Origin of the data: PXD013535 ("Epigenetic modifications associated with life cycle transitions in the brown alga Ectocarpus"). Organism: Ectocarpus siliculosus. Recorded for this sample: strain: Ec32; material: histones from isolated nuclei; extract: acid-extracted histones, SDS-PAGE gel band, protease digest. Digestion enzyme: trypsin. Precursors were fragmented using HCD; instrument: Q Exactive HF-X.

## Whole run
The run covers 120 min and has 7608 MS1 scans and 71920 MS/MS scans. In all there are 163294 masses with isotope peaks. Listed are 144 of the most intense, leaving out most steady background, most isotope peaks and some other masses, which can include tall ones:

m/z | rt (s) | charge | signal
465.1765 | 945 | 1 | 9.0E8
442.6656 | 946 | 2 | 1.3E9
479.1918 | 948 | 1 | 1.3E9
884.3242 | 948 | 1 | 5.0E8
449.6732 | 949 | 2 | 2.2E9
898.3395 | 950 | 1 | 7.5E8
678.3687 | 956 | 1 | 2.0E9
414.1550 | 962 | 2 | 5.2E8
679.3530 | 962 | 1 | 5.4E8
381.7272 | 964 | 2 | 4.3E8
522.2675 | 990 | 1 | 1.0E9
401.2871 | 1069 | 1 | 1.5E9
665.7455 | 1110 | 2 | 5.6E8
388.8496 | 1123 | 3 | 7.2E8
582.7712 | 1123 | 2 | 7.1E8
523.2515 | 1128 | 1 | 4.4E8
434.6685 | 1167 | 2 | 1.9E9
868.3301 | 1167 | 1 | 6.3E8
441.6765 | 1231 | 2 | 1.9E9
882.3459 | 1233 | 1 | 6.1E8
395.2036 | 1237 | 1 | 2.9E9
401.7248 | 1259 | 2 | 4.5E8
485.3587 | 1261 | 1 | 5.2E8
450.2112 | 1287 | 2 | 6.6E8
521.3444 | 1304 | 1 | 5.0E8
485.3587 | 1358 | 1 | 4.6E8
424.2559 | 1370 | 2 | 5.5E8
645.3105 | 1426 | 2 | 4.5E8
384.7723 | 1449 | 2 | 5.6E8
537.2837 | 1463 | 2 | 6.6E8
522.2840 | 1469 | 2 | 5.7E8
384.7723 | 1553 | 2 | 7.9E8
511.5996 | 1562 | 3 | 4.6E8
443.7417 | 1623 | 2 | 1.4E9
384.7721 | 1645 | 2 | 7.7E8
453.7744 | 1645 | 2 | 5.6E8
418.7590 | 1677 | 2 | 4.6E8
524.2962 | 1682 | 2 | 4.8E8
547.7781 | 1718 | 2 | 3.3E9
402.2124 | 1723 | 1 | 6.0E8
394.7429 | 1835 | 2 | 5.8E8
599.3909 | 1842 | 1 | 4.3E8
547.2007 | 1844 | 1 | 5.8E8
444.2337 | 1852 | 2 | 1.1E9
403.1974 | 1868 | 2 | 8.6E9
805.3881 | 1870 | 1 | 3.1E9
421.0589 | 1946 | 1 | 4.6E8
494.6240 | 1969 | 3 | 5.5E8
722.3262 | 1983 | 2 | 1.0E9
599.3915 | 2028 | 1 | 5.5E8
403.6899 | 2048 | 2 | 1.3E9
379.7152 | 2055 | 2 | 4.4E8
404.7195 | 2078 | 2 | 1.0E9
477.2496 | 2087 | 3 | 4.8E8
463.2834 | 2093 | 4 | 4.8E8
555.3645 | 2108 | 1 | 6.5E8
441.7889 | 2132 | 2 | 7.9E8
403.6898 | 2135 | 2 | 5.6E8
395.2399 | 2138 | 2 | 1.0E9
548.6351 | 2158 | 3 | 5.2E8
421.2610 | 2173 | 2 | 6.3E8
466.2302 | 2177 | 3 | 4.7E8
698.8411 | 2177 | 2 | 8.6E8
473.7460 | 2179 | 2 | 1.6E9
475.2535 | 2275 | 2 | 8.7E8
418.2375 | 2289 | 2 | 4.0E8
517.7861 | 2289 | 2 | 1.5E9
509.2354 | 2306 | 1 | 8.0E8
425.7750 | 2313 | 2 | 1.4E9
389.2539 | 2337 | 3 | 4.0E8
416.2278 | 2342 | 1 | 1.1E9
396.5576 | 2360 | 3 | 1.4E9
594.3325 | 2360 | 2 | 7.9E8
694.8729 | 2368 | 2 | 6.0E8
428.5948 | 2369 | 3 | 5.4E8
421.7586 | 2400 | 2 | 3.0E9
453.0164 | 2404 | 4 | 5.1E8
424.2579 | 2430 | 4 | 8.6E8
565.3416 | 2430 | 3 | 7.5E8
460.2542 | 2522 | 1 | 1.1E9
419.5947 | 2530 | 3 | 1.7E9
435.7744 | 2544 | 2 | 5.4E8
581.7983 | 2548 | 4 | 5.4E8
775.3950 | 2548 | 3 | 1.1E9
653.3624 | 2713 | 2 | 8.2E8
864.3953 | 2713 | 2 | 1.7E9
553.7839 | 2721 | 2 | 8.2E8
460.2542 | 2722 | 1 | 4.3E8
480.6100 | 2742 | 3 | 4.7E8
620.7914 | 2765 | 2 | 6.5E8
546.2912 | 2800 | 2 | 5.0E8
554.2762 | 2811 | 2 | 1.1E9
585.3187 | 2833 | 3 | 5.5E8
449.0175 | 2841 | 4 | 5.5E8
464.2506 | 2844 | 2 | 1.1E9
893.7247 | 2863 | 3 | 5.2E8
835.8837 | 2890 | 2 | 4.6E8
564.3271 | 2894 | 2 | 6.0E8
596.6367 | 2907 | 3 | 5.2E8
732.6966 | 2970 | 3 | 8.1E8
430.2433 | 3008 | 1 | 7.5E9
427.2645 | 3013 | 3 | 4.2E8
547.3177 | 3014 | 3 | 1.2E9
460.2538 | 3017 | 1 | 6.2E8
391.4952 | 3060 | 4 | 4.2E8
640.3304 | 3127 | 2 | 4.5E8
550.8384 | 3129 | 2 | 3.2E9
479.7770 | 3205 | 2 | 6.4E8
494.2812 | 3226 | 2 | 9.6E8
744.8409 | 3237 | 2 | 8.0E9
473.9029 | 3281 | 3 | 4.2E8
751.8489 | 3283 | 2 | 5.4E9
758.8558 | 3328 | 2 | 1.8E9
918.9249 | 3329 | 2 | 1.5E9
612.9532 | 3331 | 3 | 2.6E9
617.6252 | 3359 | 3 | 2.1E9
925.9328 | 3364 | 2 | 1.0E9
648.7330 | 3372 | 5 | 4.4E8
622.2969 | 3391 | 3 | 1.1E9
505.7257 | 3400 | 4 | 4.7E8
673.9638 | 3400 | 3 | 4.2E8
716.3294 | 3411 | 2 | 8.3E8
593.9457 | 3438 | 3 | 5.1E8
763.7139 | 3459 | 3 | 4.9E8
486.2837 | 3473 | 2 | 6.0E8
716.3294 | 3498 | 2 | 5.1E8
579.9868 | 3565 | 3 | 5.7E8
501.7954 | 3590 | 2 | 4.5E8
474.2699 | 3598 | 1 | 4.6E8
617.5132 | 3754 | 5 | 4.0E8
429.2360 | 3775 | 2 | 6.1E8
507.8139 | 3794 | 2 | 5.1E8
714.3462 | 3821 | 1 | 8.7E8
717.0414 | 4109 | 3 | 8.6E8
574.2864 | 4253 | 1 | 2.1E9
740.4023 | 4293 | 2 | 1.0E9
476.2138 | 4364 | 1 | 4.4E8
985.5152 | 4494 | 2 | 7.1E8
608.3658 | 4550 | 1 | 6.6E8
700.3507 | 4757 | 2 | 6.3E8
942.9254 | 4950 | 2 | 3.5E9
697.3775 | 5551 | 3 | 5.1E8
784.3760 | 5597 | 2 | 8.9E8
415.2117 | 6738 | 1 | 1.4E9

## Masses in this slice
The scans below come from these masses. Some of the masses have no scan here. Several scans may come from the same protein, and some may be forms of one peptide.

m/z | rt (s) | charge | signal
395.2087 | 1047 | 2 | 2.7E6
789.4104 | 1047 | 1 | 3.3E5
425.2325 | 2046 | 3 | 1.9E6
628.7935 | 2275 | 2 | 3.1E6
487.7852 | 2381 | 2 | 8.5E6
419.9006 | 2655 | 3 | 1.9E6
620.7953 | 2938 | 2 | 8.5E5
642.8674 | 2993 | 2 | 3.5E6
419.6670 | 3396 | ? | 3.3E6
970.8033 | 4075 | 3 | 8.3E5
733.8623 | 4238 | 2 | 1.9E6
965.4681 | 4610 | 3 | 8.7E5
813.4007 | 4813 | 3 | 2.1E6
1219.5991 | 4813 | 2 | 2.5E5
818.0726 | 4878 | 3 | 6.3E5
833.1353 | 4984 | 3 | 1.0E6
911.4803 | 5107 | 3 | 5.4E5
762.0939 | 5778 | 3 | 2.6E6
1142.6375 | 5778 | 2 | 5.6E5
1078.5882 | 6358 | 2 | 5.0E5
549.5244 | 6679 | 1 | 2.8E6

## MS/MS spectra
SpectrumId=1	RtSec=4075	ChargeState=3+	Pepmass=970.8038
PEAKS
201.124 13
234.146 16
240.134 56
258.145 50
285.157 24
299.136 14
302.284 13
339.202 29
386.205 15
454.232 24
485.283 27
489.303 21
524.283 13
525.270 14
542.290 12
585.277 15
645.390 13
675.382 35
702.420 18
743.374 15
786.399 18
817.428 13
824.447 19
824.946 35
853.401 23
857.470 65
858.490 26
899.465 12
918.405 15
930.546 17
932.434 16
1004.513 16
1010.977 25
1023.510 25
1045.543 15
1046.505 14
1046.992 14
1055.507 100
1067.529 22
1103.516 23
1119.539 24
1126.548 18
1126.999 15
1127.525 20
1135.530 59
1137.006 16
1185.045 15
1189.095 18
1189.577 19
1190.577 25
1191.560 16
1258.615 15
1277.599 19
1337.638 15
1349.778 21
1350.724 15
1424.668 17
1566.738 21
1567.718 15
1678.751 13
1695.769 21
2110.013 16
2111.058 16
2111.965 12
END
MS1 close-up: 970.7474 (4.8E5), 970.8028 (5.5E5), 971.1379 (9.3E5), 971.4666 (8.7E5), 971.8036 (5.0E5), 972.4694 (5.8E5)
Candidates, best first: {"GVTVNAVC(cam)PGFIESDM(ox)TADLDQDAIKK": "fairly high, 90%"}
From: 3-oxoacyl-[acyl-carrier-protein] reductase (Esi_0002_0211, D7FQ82)
Fragment assignments: y6 = 702.420, y7 +D = 817.428, y9 +DL = 1045.543, y14 = 1566.738, y15 +E = 1695.769, y19 = 2110.013, y19(2+) = 1055.507, y20(2+) +C(cam) = 1135.530, y21(2+) +V = 1185.045, y23(2+) +NA = 1277.599, b3 +GVT = 258.145, b6 +VNA = 542.290, y15-17 = 1678.751, y19-64(2+) = 1023.510, y19-18(2+) = 1046.505, y19-17(2+) = 1046.992, y20-64(2+) = 1103.516, y20-17(2+) = 1126.999, b3-18 = 240.134, b4-18 = 339.202, b5-17 = 454.232, b6-18 = 524.283, b6-17 = 525.270, int VNA = 285.157, int TVNA = 386.205

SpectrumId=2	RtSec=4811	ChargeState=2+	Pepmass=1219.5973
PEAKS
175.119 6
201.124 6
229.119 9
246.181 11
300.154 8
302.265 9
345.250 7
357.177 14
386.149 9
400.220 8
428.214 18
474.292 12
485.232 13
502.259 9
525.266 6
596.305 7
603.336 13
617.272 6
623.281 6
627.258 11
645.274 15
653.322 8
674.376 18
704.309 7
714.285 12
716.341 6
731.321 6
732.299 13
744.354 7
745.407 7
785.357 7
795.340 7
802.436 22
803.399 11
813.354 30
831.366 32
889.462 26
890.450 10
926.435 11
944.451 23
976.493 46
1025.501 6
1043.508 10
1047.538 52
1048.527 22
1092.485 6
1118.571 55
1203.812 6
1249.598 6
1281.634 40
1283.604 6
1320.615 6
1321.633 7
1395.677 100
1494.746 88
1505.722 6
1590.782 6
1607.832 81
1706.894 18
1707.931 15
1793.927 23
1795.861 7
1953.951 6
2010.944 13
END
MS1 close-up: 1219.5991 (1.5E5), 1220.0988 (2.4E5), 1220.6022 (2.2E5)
Candidates, best first: {"DLAGAGC(cam)SVIVNYAASSGAAEEVVK": "high, 99%"}
From: 3-oxoacyl-[acyl-carrier-protein] reductase (Esi_0002_0211, D7FQ82)
Fragment assignments: y2 +VK = 246.181, y3 +V = 345.250, y4 +E = 474.292, y5 +E = 603.336, y6 +A = 674.376, y7 +A = 745.407, y8 +G = 802.436, y9 +S = 889.462, y10 +S = 976.493, y11 +A = 1047.538, y12 +A = 1118.571, y13 +Y = 1281.634, y14 +N = 1395.677, y15 +V = 1494.746, y16 +I = 1607.832, y17 +V = 1706.894, y18 +S = 1793.927, y19 +C(cam) = 1953.951, b2 +DL = 229.119, b3 +A = 300.154, b4 +G = 357.177, b5 +A = 428.214, b6 +G = 485.232, b7 +C(cam) = 645.274, b8 +S = 732.299, b9 +V = 831.366, b10 +I = 944.451, b11 +V = 1043.508, b13 +NY = 1320.615, y16-17 = 1590.782, b7-18 = 627.258, b8-18 = 714.285, b9-18 = 813.354, b10-18 = 926.435, b11-18 = 1025.501, a2 = 201.124, a5 = 400.220, a7 = 617.272

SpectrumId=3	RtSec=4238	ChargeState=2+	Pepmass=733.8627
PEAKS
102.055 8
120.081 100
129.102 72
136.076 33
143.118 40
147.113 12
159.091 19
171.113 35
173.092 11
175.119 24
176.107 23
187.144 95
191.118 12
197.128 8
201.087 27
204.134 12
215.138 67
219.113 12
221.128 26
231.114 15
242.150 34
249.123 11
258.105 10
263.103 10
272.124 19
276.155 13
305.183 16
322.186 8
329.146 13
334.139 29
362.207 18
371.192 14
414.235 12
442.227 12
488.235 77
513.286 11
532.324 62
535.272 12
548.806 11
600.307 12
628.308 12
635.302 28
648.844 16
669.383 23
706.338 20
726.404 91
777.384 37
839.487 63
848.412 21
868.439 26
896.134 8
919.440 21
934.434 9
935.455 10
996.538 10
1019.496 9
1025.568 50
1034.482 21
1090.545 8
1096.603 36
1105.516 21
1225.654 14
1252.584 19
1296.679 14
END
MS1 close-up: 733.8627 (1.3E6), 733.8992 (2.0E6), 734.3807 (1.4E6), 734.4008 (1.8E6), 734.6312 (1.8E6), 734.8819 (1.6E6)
Candidates, best first: {"TLFADAAAAFPDEK": "high, 99%"}
From: 3-oxoacyl-[acyl-carrier-protein] reductase (Esi_0002_0211, D7FQ82)
Fragment assignments: y1 +K = 147.113, y2 +E = 276.155, y4 +PD = 488.235, y5 +F = 635.302, y6 +A = 706.338, y8 +AA = 848.412, y10 +DA = 1034.482, y11 +A = 1105.516, y12 +F = 1252.584, b2 +TL = 215.138, b3 +F = 362.207, y1-18 = 129.102, b2-18 = 197.128, a2 = 187.144, int ADAA = 329.146, int FAD = 334.139, Imm-E = 102.055, Imm-F = 120.081
Likely also present: FTAEGVKEIDYKDLDTLKGYITETGK, charge 4, m/z 734.38; its peaks: y2 = 204.134, b2 = 249.123, y3 = 305.183, y5 = 535.272, y8 = 868.439, y9 = 996.538, b10 = 1090.545

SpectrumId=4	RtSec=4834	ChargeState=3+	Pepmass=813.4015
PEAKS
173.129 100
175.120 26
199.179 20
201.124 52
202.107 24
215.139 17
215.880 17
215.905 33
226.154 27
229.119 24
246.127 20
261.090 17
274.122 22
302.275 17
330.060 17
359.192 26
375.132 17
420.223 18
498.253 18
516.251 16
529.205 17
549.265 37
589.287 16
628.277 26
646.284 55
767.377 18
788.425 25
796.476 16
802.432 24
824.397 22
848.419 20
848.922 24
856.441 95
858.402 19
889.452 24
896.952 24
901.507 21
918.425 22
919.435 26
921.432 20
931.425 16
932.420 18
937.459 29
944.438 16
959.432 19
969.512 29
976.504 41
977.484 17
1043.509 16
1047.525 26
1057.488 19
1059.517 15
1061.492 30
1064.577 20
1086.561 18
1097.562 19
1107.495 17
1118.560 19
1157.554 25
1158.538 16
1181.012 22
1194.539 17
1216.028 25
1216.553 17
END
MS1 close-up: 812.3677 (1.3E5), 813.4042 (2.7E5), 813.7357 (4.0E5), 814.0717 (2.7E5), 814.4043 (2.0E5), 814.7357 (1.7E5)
The same neutral mass as scan 2, at another charge and at about the same time. Shared peaks include scan 2's b2, b10, b11, y8, y9, y10, y11 and y12.
Candidates, best first: {"DLAGAGC(cam)SVIVNYAASSGAAEEVVK": "fairly high, 90%"}
From: 3-oxoacyl-[acyl-carrier-protein] reductase (Esi_0002_0211, D7FQ82)
Fragment assignments: y3(2+) +VVK = 173.129, y8 = 802.432, y9 +S = 889.452, y10 +S = 976.504, y11 +A = 1047.525, y12 +A = 1118.560, y19(2+) = 977.484, b2 +DL = 229.119, b10 = 944.438, b11 +V = 1043.509, b12 +N = 1157.554, y22-17(2+) = 1061.492, a2 = 201.124

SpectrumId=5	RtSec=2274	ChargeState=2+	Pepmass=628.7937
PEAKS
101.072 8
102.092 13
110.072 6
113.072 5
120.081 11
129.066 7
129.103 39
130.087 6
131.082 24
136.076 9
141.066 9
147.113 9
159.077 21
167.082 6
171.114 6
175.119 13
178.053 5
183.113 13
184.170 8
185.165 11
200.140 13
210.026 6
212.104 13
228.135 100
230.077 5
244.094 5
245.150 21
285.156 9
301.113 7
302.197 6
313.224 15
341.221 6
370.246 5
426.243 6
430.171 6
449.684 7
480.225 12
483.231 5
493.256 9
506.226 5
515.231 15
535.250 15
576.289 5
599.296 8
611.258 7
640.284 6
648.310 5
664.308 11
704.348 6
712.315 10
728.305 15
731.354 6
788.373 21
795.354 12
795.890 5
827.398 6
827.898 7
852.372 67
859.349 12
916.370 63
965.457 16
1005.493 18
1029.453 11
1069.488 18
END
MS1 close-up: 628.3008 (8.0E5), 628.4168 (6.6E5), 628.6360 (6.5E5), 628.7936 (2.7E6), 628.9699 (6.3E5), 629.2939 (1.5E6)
Candidates, best first: {"AGVIGM(ox)TMSM(ox)AR": "medium, 70%", "AGVIGMTM(ox)SM(ox)AR": "very low, 25%"}
Too few site-determining ions to place the modification firmly.
From: 3-oxoacyl-[acyl-carrier-protein] reductase (Esi_0002_0211, D7FQ82)
Fragment assignments (first sequence): y1 +R = 175.119, y4 +SM(ox)A = 480.225, y6 +TM = 712.315, y7 +M(ox) = 859.349, y8 +G = 916.370, y9 +I = 1029.453, y9(2+) = 515.231, b2 +AG = 129.066, b3 +V = 228.135, b4 +I = 341.221, y6-64 = 648.310, y7-64 = 795.354, y8-64 = 852.372, y8-18(2+) = 449.684, y9-64 = 965.457, y9-64(2+) = 483.231, y9-18(2+) = 506.226, a2 = 101.072, a3 = 200.140, a4 = 313.224

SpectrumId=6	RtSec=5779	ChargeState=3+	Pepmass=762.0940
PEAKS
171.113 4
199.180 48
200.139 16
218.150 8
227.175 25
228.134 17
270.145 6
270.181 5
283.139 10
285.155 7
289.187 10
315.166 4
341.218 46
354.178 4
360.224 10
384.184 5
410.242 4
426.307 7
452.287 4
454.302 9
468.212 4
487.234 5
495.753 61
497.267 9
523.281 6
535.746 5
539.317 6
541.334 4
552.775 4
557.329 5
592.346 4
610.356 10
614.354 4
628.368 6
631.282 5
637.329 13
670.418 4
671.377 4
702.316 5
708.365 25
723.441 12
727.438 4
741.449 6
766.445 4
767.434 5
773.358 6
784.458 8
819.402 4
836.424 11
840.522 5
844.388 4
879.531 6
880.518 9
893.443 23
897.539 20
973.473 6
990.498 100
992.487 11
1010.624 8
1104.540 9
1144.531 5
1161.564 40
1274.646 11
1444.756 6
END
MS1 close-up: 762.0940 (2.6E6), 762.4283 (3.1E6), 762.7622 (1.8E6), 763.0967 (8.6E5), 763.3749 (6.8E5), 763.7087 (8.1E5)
Candidates, best first: {"IINISSIVGLIGNPGQANYAAAK": "high, 99%"}
From: 3-oxoacyl-[acyl-carrier-protein] reductase (Esi_0002_0211, D7FQ82)
Fragment assignments: y2 +AK = 218.150, y3 +A = 289.187, y4 +A = 360.224, y5 +Y = 523.281, y6 +N = 637.329, y7 +A = 708.365, y8 +Q = 836.424, y9 +G = 893.443, y10 +P = 990.498, y10(2+) = 495.753, y11 +N = 1104.540, y11(2+) = 552.775, y12 +G = 1161.564, y13 +I = 1274.646, y15 +GL = 1444.756, b2 +II = 227.175, b3 +N = 341.218, b4 +I = 454.302, b5 +S = 541.334, b6 +S = 628.368, b7 +I = 741.449, b8 +V = 840.522, b9 +G = 897.539, b10 +L = 1010.624, y2-18 = 200.139, y8-17 = 819.402, y10-17 = 973.473, y12-17 = 1144.531, b6-18 = 610.356, b7-18 = 723.441, b9-18 = 879.531, b9-17 = 880.518, a2 = 199.180, a4 = 426.307, int GL = 171.113, int IN = 228.134, int IVG = 270.181, int PGQ = 283.139, int IGN = 285.155, int NIS = 315.166, int PGQA = 354.178, int PGQANY = 631.282

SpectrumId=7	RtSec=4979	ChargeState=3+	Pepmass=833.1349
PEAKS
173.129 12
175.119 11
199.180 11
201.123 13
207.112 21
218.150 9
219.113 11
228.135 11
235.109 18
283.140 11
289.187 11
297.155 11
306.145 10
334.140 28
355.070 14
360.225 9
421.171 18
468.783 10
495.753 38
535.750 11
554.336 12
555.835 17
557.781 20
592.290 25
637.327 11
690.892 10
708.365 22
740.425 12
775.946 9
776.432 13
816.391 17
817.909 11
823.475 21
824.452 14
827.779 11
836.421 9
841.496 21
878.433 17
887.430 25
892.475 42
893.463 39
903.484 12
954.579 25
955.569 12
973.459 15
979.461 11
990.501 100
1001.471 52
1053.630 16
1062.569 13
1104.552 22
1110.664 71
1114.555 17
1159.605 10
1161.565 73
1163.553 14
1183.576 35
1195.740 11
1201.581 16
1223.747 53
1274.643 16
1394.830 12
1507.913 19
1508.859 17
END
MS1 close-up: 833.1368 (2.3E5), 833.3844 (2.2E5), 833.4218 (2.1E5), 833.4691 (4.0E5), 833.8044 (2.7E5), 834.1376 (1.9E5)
Against scan 6, this peptide measures about 213.12 Da heavier. Recurring here: that scan's y7, y8, y9, y10, y10(2+), y11, y12 and y13. Moved by the same mass: scan 6's b3 to 554.336 (b5 here), b6 to 841.496 (b8 here), b7 to 954.579 (b9 here), b8 to 1053.630 (b10 here), b9 to 1110.664 (b11 here).
Candidates, best first: {"GRIINISSIVGLIGNPGQANYAAAK": "high, 99%"}
From: 3-oxoacyl-[acyl-carrier-protein] reductase (Esi_0002_0211, D7FQ82)
Fragment assignments: y2 +AK = 218.150, y3 +A = 289.187, y4 +A = 360.225, y6 +NY = 637.327, y7 +A = 708.365, y8 +Q = 836.421, y9 +G = 893.463, y10 +P = 990.501, y10(2+) = 495.753, y11 +N = 1104.552, y12 +G = 1161.565, y13 +I = 1274.643, b5 = 554.336, b8 +ISS = 841.496, b9 +I = 954.579, b10 +V = 1053.630, b11 +G = 1110.664, b11(2+) = 555.835, b12 +L = 1223.747, b15 +IGN = 1507.913, y2-17 = 201.123, y10-17 = 973.459, b8-18 = 823.475, b8-17 = 824.452, b9-18(2+) = 468.783, int YA-28 = 207.112, int IN = 228.135, int YA = 235.109, int PGQ = 283.140, int YAA = 306.145

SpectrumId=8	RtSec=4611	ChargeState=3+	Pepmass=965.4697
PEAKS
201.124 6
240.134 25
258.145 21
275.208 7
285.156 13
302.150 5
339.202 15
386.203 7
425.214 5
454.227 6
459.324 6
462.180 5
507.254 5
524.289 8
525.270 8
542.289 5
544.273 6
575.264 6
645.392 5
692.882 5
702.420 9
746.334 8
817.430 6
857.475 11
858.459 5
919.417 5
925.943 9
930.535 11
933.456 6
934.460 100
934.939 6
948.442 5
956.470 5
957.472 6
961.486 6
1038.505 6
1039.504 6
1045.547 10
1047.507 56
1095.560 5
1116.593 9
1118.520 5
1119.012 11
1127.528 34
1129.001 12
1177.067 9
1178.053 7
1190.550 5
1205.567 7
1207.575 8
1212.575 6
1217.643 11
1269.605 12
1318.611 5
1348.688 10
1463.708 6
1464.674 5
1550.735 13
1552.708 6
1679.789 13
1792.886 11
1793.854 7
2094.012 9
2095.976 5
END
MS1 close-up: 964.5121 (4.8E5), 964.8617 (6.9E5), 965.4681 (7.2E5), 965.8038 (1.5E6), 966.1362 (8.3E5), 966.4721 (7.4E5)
Against scan 1, the neutral mass is about 16.00 Da lighter. The peaks in common include that scan's b3, b6, y6, y7 and y9. Moved by the same mass, divided by the ion's charge: scan 1's y14 to 1550.735, y15 to 1679.789, y19 to 2094.012, y19(2+) to 1047.507, y20(2+) to 1127.528.
Candidates, best first: {"GVTVNAVC(cam)PGFIESDMTADLDQDAIKK": "high, 99%"}
From: 3-oxoacyl-[acyl-carrier-protein] reductase (Esi_0002_0211, D7FQ82)
Fragment assignments: y2 +KK = 275.208, y4 +AI = 459.324, y6 +QD = 702.420, y7 +D = 817.430, y8 +L = 930.535, y9 +D = 1045.547, y10 +A = 1116.593, y11 +T = 1217.643, y12 +M = 1348.688, y13 +D = 1463.708, y14 +S = 1550.735, y15 +E = 1679.789, y16 +I = 1792.886, y19 +PGF = 2094.012, y19(2+) = 1047.507, y20(2+) +C(cam) = 1127.528, y21(2+) +V = 1177.067, y22(2+) +A = 1212.575, y23(2+) +N = 1269.605, b3 +GVT = 258.145, b6 +VNA = 542.289, y19-18(2+) = 1038.505, y20-18(2+) = 1118.520, y20-17(2+) = 1119.012, b3-18 = 240.134, b4-18 = 339.202, b5-17 = 454.227, b6-18 = 524.289, b6-17 = 525.270, int VT = 201.124, int VNA = 285.156, int PGF = 302.150, int TVNA = 386.203, int C(cam)PGF = 462.180

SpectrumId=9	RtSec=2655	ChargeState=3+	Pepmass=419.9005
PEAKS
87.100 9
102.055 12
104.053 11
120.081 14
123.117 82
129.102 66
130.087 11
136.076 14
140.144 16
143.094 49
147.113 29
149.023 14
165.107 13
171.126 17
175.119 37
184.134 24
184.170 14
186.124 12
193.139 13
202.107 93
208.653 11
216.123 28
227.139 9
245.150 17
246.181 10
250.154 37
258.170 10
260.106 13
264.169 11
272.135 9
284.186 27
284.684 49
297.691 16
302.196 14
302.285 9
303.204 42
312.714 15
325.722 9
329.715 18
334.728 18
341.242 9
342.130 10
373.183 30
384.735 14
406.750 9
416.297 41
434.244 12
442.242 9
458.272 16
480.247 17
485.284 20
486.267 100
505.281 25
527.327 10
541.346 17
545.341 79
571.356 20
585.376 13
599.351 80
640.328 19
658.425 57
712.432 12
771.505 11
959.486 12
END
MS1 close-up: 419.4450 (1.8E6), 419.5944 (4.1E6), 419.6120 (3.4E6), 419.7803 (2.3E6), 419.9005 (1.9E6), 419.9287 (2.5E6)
Candidates, best first: {"LGKPDEIAGMVK": "fairly high, 90%"}
From: 3-oxoacyl-[acyl-carrier-protein] reductase (Esi_0002_0211, D7FQ82)
Fragment assignments: y1 +K = 147.113, y2 +V = 246.181, y4 +GM = 434.244, y5 +A = 505.281, y9 = 959.486, y9(2+) = 480.247, b6 = 640.328, y1-18 = 129.102, y1-17 = 130.087, Imm-E = 102.055, Imm-M = 104.053
Likely also present: RDTLLLELKR, charge 3, m/z 419.59; its peaks: y1 = 175.119, b2 = 272.135, b3 = 373.183, y3 = 416.297, b4 = 486.267, y4 = 545.341, b5 = 599.351, y5 = 658.425, b6 = 712.432, y6 = 771.505

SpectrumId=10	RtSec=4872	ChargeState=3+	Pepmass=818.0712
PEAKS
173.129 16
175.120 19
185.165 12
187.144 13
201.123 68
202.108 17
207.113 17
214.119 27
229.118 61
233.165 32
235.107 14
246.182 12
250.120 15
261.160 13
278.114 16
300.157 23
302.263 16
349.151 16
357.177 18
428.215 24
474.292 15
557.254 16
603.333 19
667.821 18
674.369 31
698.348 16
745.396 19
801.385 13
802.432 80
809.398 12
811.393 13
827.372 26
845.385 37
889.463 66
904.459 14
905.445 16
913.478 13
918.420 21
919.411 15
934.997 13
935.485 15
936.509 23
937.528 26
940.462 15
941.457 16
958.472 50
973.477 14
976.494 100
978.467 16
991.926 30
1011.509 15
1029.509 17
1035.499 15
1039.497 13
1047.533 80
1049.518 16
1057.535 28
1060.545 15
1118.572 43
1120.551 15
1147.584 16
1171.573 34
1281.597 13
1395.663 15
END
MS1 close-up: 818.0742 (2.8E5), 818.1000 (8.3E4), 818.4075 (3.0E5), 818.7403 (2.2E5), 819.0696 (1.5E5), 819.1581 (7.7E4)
Relative to scan 4, this peptide measures about 14.01 Da heavier. Shared peaks include that scan's b2, y3(2+), y8, y9, y10, y11 and y12. Moved by the same mass: that scan's b11 to 1057.535, b12 to 1171.573.
Candidates, best first: {"DLAGAGC(pam)SVIVNYAASSGAAEEVVK": "medium, 70%"}
From: 3-oxoacyl-[acyl-carrier-protein] reductase (Esi_0002_0211, D7FQ82), if the peptide is right
Fragment assignments: y2 +VK = 246.182, y3(2+) +V = 173.129, y4 +E = 474.292, y5 +E = 603.333, y6 +A = 674.369, y8 +GA = 802.432, y9 +S = 889.463, y10 +S = 976.494, y11 +A = 1047.533, y12 +A = 1118.572, y14 +NY = 1395.663, y14(2+) = 698.348, b2 +DL = 229.118, b3 +A = 300.157, b4 +G = 357.177, b5 +A = 428.215, b9 = 845.385, b10 +I = 958.472, b11 +V = 1057.535, b12 +N = 1171.573, y11-18 = 1029.509, b9-18 = 827.372, b10-18 = 940.462, a2 = 201.123, int YA-28 = 207.113, int VN = 214.119, int YA = 235.107, int NY-28 = 250.120, int NY = 278.114, int NYA = 349.151

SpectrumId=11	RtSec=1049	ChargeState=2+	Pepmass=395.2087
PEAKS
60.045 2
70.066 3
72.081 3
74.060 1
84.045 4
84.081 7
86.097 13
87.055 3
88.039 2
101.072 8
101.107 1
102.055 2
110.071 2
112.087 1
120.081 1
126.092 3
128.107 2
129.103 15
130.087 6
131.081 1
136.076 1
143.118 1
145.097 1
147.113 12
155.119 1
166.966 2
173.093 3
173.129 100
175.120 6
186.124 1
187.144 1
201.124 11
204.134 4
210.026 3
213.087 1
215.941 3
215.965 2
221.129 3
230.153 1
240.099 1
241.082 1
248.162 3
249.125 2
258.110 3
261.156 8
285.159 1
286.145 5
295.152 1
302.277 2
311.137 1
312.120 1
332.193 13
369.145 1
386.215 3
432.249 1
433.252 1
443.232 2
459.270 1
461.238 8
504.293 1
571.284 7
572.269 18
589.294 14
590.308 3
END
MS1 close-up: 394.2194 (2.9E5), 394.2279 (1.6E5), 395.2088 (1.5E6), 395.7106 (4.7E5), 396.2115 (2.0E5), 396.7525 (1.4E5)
Candidates, best first: {"SIQEAGGK": "high, 99%"}
From: 3-oxoacyl-[acyl-carrier-protein] reductase (Esi_0002_0211, D7FQ82)
Fragment assignments: y1 +K = 147.113, y2 +G = 204.134, y3 +G = 261.156, y4 +A = 332.193, y5 +E = 461.238, y6 +Q = 589.294, y6(2+) = 295.152, b2 +SI = 201.124, y1-18 = 129.103, y1-17 = 130.087, y2-18 = 186.124, y6-18 = 571.284, y6-17 = 572.269, y6-18(2+) = 286.145, a1 = 60.045, a2 = 173.129, int QE-18 = 240.099, int QE = 258.110, Imm-E-18 = 84.045, Imm-K-17 = 84.081, Imm-L/I = 86.097, Imm-Q = 101.072, Imm-K = 101.107, Imm-E = 102.055

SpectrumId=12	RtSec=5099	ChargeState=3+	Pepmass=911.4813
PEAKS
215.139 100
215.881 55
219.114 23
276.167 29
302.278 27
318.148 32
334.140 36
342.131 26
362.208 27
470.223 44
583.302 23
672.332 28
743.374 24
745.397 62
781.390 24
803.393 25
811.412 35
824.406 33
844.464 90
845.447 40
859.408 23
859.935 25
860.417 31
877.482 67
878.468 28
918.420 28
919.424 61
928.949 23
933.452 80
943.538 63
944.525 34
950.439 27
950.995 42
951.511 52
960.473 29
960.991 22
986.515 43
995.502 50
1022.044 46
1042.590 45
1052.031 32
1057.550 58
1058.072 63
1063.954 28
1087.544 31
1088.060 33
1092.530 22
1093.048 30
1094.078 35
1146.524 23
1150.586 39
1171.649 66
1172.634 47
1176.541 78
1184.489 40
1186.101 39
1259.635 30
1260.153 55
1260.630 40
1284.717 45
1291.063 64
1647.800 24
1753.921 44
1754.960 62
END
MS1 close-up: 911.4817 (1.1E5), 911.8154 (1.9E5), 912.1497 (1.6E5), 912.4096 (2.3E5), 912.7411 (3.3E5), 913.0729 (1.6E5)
Against scan 3, this peptide measures about 1265.71 Da heavier. The peaks in common include that scan's b2 and b3. Moved by the same mass: scan 3's y4 to 1753.921 (y16 here).
Candidates, best first: {"TLFADAAAAFPDEKIEVVVNNAGITR": "high, 99%"}
From: 3-oxoacyl-[acyl-carrier-protein] reductase (Esi_0002_0211, D7FQ82)
Fragment assignments: y2 +TR = 276.167, y7 = 745.397, y8 +V = 844.464, y9 +V = 943.538, y10 +V = 1042.590, y11 +E = 1171.649, y12 +I = 1284.717, y16 = 1753.921, y16(2+) = 877.482, y17(2+) +F = 950.995, y18(2+) +A = 986.515, y19(2+) +A = 1022.044, y20(2+) +A = 1057.550, y22(2+) +DA = 1150.586, y23(2+) +A = 1186.101, y24(2+) +F = 1259.635, b2 +TL = 215.139, b3 +F = 362.208, b15(2+) = 781.390, b7-18 = 672.332, b8-18 = 743.374, int FAD = 334.140, int PDEK = 470.223, int PDEKI = 583.302

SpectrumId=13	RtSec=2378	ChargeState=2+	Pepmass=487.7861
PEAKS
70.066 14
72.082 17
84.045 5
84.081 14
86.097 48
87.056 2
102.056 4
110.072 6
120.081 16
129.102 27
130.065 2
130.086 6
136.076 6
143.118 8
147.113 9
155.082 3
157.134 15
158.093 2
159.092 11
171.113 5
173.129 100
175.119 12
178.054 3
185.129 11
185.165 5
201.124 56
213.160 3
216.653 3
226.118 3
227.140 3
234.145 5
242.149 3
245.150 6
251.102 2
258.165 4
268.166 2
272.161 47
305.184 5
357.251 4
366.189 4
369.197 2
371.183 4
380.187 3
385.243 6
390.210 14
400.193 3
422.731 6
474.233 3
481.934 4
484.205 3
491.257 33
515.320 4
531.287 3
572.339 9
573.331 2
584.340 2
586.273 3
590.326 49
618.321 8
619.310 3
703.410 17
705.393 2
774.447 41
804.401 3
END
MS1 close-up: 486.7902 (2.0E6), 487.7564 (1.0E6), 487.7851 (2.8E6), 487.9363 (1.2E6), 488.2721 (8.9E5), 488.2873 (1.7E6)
Candidates, best first: {"SIAIVTGASR": "high, 99%"}
From: 3-oxoacyl-[acyl-carrier-protein] reductase (Esi_0002_0211, D7FQ82)
Fragment assignments: y1 +R = 175.119, y4 +GAS = 390.210, y5 +T = 491.257, y6 +V = 590.326, y7 +I = 703.410, y8 +A = 774.447, b2 +SI = 201.124, b3 +A = 272.161, b4 +I = 385.243, y1-17 = 158.093, y5-17 = 474.233, a2 = 173.129, a4 = 357.251, int IA-28 = 157.134, int IA = 185.129, int IV-28 = 185.165, int IV = 213.160, Imm-V = 72.082, Imm-L/I = 86.097

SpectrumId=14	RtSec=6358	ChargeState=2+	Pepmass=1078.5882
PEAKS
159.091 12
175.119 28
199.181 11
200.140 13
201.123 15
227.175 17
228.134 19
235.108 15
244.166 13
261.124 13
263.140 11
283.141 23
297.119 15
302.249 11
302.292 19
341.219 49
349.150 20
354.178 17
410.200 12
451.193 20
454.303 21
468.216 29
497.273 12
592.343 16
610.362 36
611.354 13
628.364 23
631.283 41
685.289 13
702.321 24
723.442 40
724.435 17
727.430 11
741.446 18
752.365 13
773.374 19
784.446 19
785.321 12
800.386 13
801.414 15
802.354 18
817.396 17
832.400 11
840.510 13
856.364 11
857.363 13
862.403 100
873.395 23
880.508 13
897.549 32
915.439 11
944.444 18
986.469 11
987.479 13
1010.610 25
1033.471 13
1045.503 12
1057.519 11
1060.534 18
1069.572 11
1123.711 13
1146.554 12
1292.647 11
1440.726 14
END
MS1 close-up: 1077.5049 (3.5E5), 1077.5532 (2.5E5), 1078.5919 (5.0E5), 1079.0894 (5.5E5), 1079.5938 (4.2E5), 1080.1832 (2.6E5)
Against scan 6, the neutral mass is about 128.10 Da lighter. Shared peaks include that scan's b2, b3, b4, b6, b7, b8, b9 and b10. Moved by the same mass: scan 6's y10 to 862.403 (y9 here), y12 to 1033.471 (y11 here), y13 to 1146.554 (y12 here).
Candidates, best first: {"IINISSIVGLIGNPGQANYAAA": "fairly high, 90%"}
From: 3-oxoacyl-[acyl-carrier-protein] reductase (Esi_0002_0211, D7FQ82)
Fragment assignments: y9 = 862.403, y11 +GN = 1033.471, y12 +I = 1146.554, b2 +II = 227.175, b3 +N = 341.219, b4 +I = 454.303, b6 +SS = 628.364, b7 +I = 741.446, b8 +V = 840.510, b9 +G = 897.549, b10 +L = 1010.610, b11 +I = 1123.711, b6-18 = 610.362, b7-18 = 723.442, b7-17 = 724.435, b9-17 = 880.508, a2 = 199.181, p-18(2+) = 1069.572, int PGQ = 283.141, int ANY = 349.150, int PGQA = 354.178, int PGQANY = 631.283

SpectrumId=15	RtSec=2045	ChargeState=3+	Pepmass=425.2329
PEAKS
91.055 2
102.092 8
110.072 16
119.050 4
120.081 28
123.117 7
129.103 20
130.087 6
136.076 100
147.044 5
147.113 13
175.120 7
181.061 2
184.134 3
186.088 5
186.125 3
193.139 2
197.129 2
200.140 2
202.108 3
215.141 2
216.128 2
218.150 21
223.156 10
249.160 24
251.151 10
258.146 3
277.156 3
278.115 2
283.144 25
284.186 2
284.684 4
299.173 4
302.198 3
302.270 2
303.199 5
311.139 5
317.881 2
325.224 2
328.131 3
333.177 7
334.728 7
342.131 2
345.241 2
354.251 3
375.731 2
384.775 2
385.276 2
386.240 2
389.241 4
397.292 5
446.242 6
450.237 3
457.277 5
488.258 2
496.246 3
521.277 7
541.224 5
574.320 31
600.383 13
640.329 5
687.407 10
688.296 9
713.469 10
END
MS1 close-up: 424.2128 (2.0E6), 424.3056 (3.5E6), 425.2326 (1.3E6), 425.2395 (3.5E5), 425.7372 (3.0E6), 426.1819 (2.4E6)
Relative to scan 9, the neutral mass is about 16.00 Da heavier. Shared peaks include that scan's b6 and y1. Moved by the same mass: scan 9's y4 to 450.237, y5 to 521.277.
Candidates, best first: {"LGKPDEIAGM(ox)VK": "fairly high, 90%"}
From: 3-oxoacyl-[acyl-carrier-protein] reductase (Esi_0002_0211, D7FQ82)
Fragment assignments: y1 +K = 147.113, y4 +GM(ox)V = 450.237, y5 +A = 521.277, b6 = 640.329, y1-18 = 129.103, y1-17 = 130.087, y4-64 = 386.240, y5-64 = 457.277

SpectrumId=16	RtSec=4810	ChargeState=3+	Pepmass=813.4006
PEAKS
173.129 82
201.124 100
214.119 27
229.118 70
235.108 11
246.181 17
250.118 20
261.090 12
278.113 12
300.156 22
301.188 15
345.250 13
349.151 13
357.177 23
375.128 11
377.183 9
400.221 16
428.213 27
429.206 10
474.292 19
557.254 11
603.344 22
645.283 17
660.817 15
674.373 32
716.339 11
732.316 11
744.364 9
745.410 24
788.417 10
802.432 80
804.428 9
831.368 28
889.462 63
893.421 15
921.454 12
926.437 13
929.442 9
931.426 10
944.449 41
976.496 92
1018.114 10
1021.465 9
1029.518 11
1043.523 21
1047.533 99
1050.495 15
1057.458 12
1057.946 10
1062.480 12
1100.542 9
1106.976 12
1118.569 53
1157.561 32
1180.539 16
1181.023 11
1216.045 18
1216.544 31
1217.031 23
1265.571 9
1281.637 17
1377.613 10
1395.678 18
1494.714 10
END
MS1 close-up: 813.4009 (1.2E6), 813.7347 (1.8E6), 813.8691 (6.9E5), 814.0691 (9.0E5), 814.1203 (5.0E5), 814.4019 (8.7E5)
Same neutral mass as scan 2, in a different charge state and at about the same time. Recurring here: scan 2's y7, y8, y9, y10, y11, y12, y13 and y14.
Candidates, best first: {"DLAGAGC(cam)SVIVNYAASSGAAEEVVK": "high, 99%"}
From: 3-oxoacyl-[acyl-carrier-protein] reductase (Esi_0002_0211, D7FQ82)
Fragment assignments: y2 +VK = 246.181, y3 +V = 345.250, y3(2+) = 173.129, y4 +E = 474.292, y6 +AE = 674.373, y7 +A = 745.410, y8 +G = 802.432, y9 +S = 889.462, y10 +S = 976.496, y11 +A = 1047.533, y12 +A = 1118.569, y13 +Y = 1281.637, y14 +N = 1395.678, b2 +DL = 229.118, b3 +A = 300.156, b4 +G = 357.177, b5 +A = 428.213, b9 = 831.368, b10 +I = 944.449, b11 +V = 1043.523, b12 +N = 1157.561, y11-18 = 1029.518, b10-18 = 926.437, a2 = 201.124, a5 = 400.221, int VN = 214.119, int YA = 235.108, int NY-28 = 250.118, int NY = 278.113, int NYA = 349.151, int VNY = 377.183

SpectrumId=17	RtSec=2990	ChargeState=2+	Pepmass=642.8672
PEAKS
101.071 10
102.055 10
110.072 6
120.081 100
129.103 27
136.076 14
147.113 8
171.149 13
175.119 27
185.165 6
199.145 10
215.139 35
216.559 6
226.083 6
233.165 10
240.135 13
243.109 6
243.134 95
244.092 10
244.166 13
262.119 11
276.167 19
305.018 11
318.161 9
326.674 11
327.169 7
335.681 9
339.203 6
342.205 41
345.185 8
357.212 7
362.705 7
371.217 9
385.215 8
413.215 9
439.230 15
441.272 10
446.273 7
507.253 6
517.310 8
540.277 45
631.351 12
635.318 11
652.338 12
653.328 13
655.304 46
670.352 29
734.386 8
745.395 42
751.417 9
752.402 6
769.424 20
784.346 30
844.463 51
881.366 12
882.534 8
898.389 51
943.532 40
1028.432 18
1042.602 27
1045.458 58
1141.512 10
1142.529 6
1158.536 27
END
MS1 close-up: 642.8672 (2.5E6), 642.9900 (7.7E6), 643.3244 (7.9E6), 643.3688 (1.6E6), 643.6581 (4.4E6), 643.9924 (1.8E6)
Against scan 12, this peptide measures about 1447.70 Da lighter. Recurring here: that scan's y2, y7, y8, y9 and y10.
Candidates, best first: {"IEVVVNNAGITR": "high, 99%"}
From: 3-oxoacyl-[acyl-carrier-protein] reductase (Esi_0002_0211, D7FQ82)
Fragment assignments: y1 +R = 175.119, y2 +T = 276.167, y4 +GI = 446.273, y5 +A = 517.310, y6 +N = 631.351, y7 +N = 745.395, y8 +V = 844.463, y9 +V = 943.532, y10 +V = 1042.602, b2 +IE = 243.134, b3 +V = 342.205, b4 +V = 441.272, a2 = 215.139, int NAG = 243.109, Imm-E = 102.055
Likely also present: EKVANQVLFNEDTYTR, charge 3, m/z 642.99; its peaks: b3 = 357.212, y3 = 439.230, y4 = 540.277, y5 = 655.304, b6 = 670.352, b7 = 769.424, y6 = 784.346, y7 = 898.389, y8 = 1045.458, y9 = 1158.536

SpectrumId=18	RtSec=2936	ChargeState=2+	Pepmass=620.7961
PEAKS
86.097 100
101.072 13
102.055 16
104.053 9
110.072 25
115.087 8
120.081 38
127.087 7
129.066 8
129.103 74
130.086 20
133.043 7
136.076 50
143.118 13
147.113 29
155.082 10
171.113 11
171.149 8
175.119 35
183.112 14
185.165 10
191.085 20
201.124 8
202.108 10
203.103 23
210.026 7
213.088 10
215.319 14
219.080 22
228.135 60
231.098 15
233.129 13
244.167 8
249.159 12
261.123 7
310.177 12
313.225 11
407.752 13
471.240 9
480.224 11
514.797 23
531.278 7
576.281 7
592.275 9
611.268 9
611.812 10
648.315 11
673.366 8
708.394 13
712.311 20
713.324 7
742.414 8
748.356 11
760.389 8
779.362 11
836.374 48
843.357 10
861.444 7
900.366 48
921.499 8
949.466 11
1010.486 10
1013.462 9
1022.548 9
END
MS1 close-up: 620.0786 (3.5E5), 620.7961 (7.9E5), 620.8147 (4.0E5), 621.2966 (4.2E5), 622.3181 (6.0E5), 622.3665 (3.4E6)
Candidates, best first: {"AGVIGMTMSM(ox)AR": "fairly high, 90%", "AGVIGMTM(ox)SMAR": "very low, 10%"}
Too few site-determining ions to place the modification firmly.
From: 3-oxoacyl-[acyl-carrier-protein] reductase (Esi_0002_0211, D7FQ82)
Fragment assignments (first sequence): y1 +R = 175.119, y4 +SM(ox)A = 480.224, y5 +M = 611.268, y6 +T = 712.311, y7 +M = 843.357, y8 +G = 900.366, y9 +I = 1013.462, b2 +AG = 129.066, b3 +V = 228.135, y6-64 = 648.315, y8-64 = 836.374, y9-64 = 949.466, y11-18(2+) = 576.281, a2 = 101.072, Imm-L/I = 86.097, Imm-M = 104.053

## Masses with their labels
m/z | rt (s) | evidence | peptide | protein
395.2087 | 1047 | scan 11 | SIQEAGGK | 3-oxoacyl-[acyl-carrier-protein] reductase (D7FQ82)
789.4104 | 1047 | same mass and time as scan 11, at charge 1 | SIQEAGGK | 3-oxoacyl-[acyl-carrier-protein] reductase (D7FQ82)
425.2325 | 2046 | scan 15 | LGKPDEIAGM(ox)VK | 3-oxoacyl-[acyl-carrier-protein] reductase (D7FQ82)
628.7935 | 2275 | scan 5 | AGVIGM(ox)TMSM(ox)AR (site uncertain) | 3-oxoacyl-[acyl-carrier-protein] reductase (D7FQ82)
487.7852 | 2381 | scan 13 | SIAIVTGASR | 3-oxoacyl-[acyl-carrier-protein] reductase (D7FQ82)
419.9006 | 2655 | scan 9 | LGKPDEIAGMVK | 3-oxoacyl-[acyl-carrier-protein] reductase (D7FQ82)
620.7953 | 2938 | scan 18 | AGVIGMTMSM(ox)AR (site uncertain) | 3-oxoacyl-[acyl-carrier-protein] reductase (D7FQ82)
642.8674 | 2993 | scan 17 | IEVVVNNAGITR | 3-oxoacyl-[acyl-carrier-protein] reductase (D7FQ82)
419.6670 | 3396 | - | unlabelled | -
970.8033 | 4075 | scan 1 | GVTVNAVC(cam)PGFIESDM(ox)TADLDQDAIKK | 3-oxoacyl-[acyl-carrier-protein] reductase (D7FQ82)
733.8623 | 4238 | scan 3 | TLFADAAAAFPDEK | 3-oxoacyl-[acyl-carrier-protein] reductase (D7FQ82)
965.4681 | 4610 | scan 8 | GVTVNAVC(cam)PGFIESDMTADLDQDAIKK | 3-oxoacyl-[acyl-carrier-protein] reductase (D7FQ82)
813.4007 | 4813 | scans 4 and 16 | DLAGAGC(cam)SVIVNYAASSGAAEEVVK | 3-oxoacyl-[acyl-carrier-protein] reductase (D7FQ82)
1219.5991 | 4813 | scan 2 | DLAGAGC(cam)SVIVNYAASSGAAEEVVK | 3-oxoacyl-[acyl-carrier-protein] reductase (D7FQ82)
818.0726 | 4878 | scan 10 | DLAGAGC(pam)SVIVNYAASSGAAEEVVK (uncertain) | 3-oxoacyl-[acyl-carrier-protein] reductase (D7FQ82), if the peptide is right
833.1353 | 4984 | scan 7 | GRIINISSIVGLIGNPGQANYAAAK | 3-oxoacyl-[acyl-carrier-protein] reductase (D7FQ82)
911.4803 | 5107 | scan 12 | TLFADAAAAFPDEKIEVVVNNAGITR | 3-oxoacyl-[acyl-carrier-protein] reductase (D7FQ82)
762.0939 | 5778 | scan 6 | IINISSIVGLIGNPGQANYAAAK | 3-oxoacyl-[acyl-carrier-protein] reductase (D7FQ82)
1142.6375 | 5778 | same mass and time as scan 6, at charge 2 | IINISSIVGLIGNPGQANYAAAK | 3-oxoacyl-[acyl-carrier-protein] reductase (D7FQ82)
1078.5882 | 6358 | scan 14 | IINISSIVGLIGNPGQANYAAA | 3-oxoacyl-[acyl-carrier-protein] reductase (D7FQ82)
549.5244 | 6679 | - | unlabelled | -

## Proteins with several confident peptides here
- Scans 1, 2, 3, 4, 5, 6, 7, 8, 9, 11, 12, 13, 14, 15, 16, 17 and 18: 12 peptides of 3-oxoacyl-[acyl-carrier-protein] reductase (Esi_0002_0211, D7FQ82). These scans cover residues 49-58, 67-99, 115-140, 180-216, 222-248 and 255-266 of its 292 residues. Scan 10 may belong here too.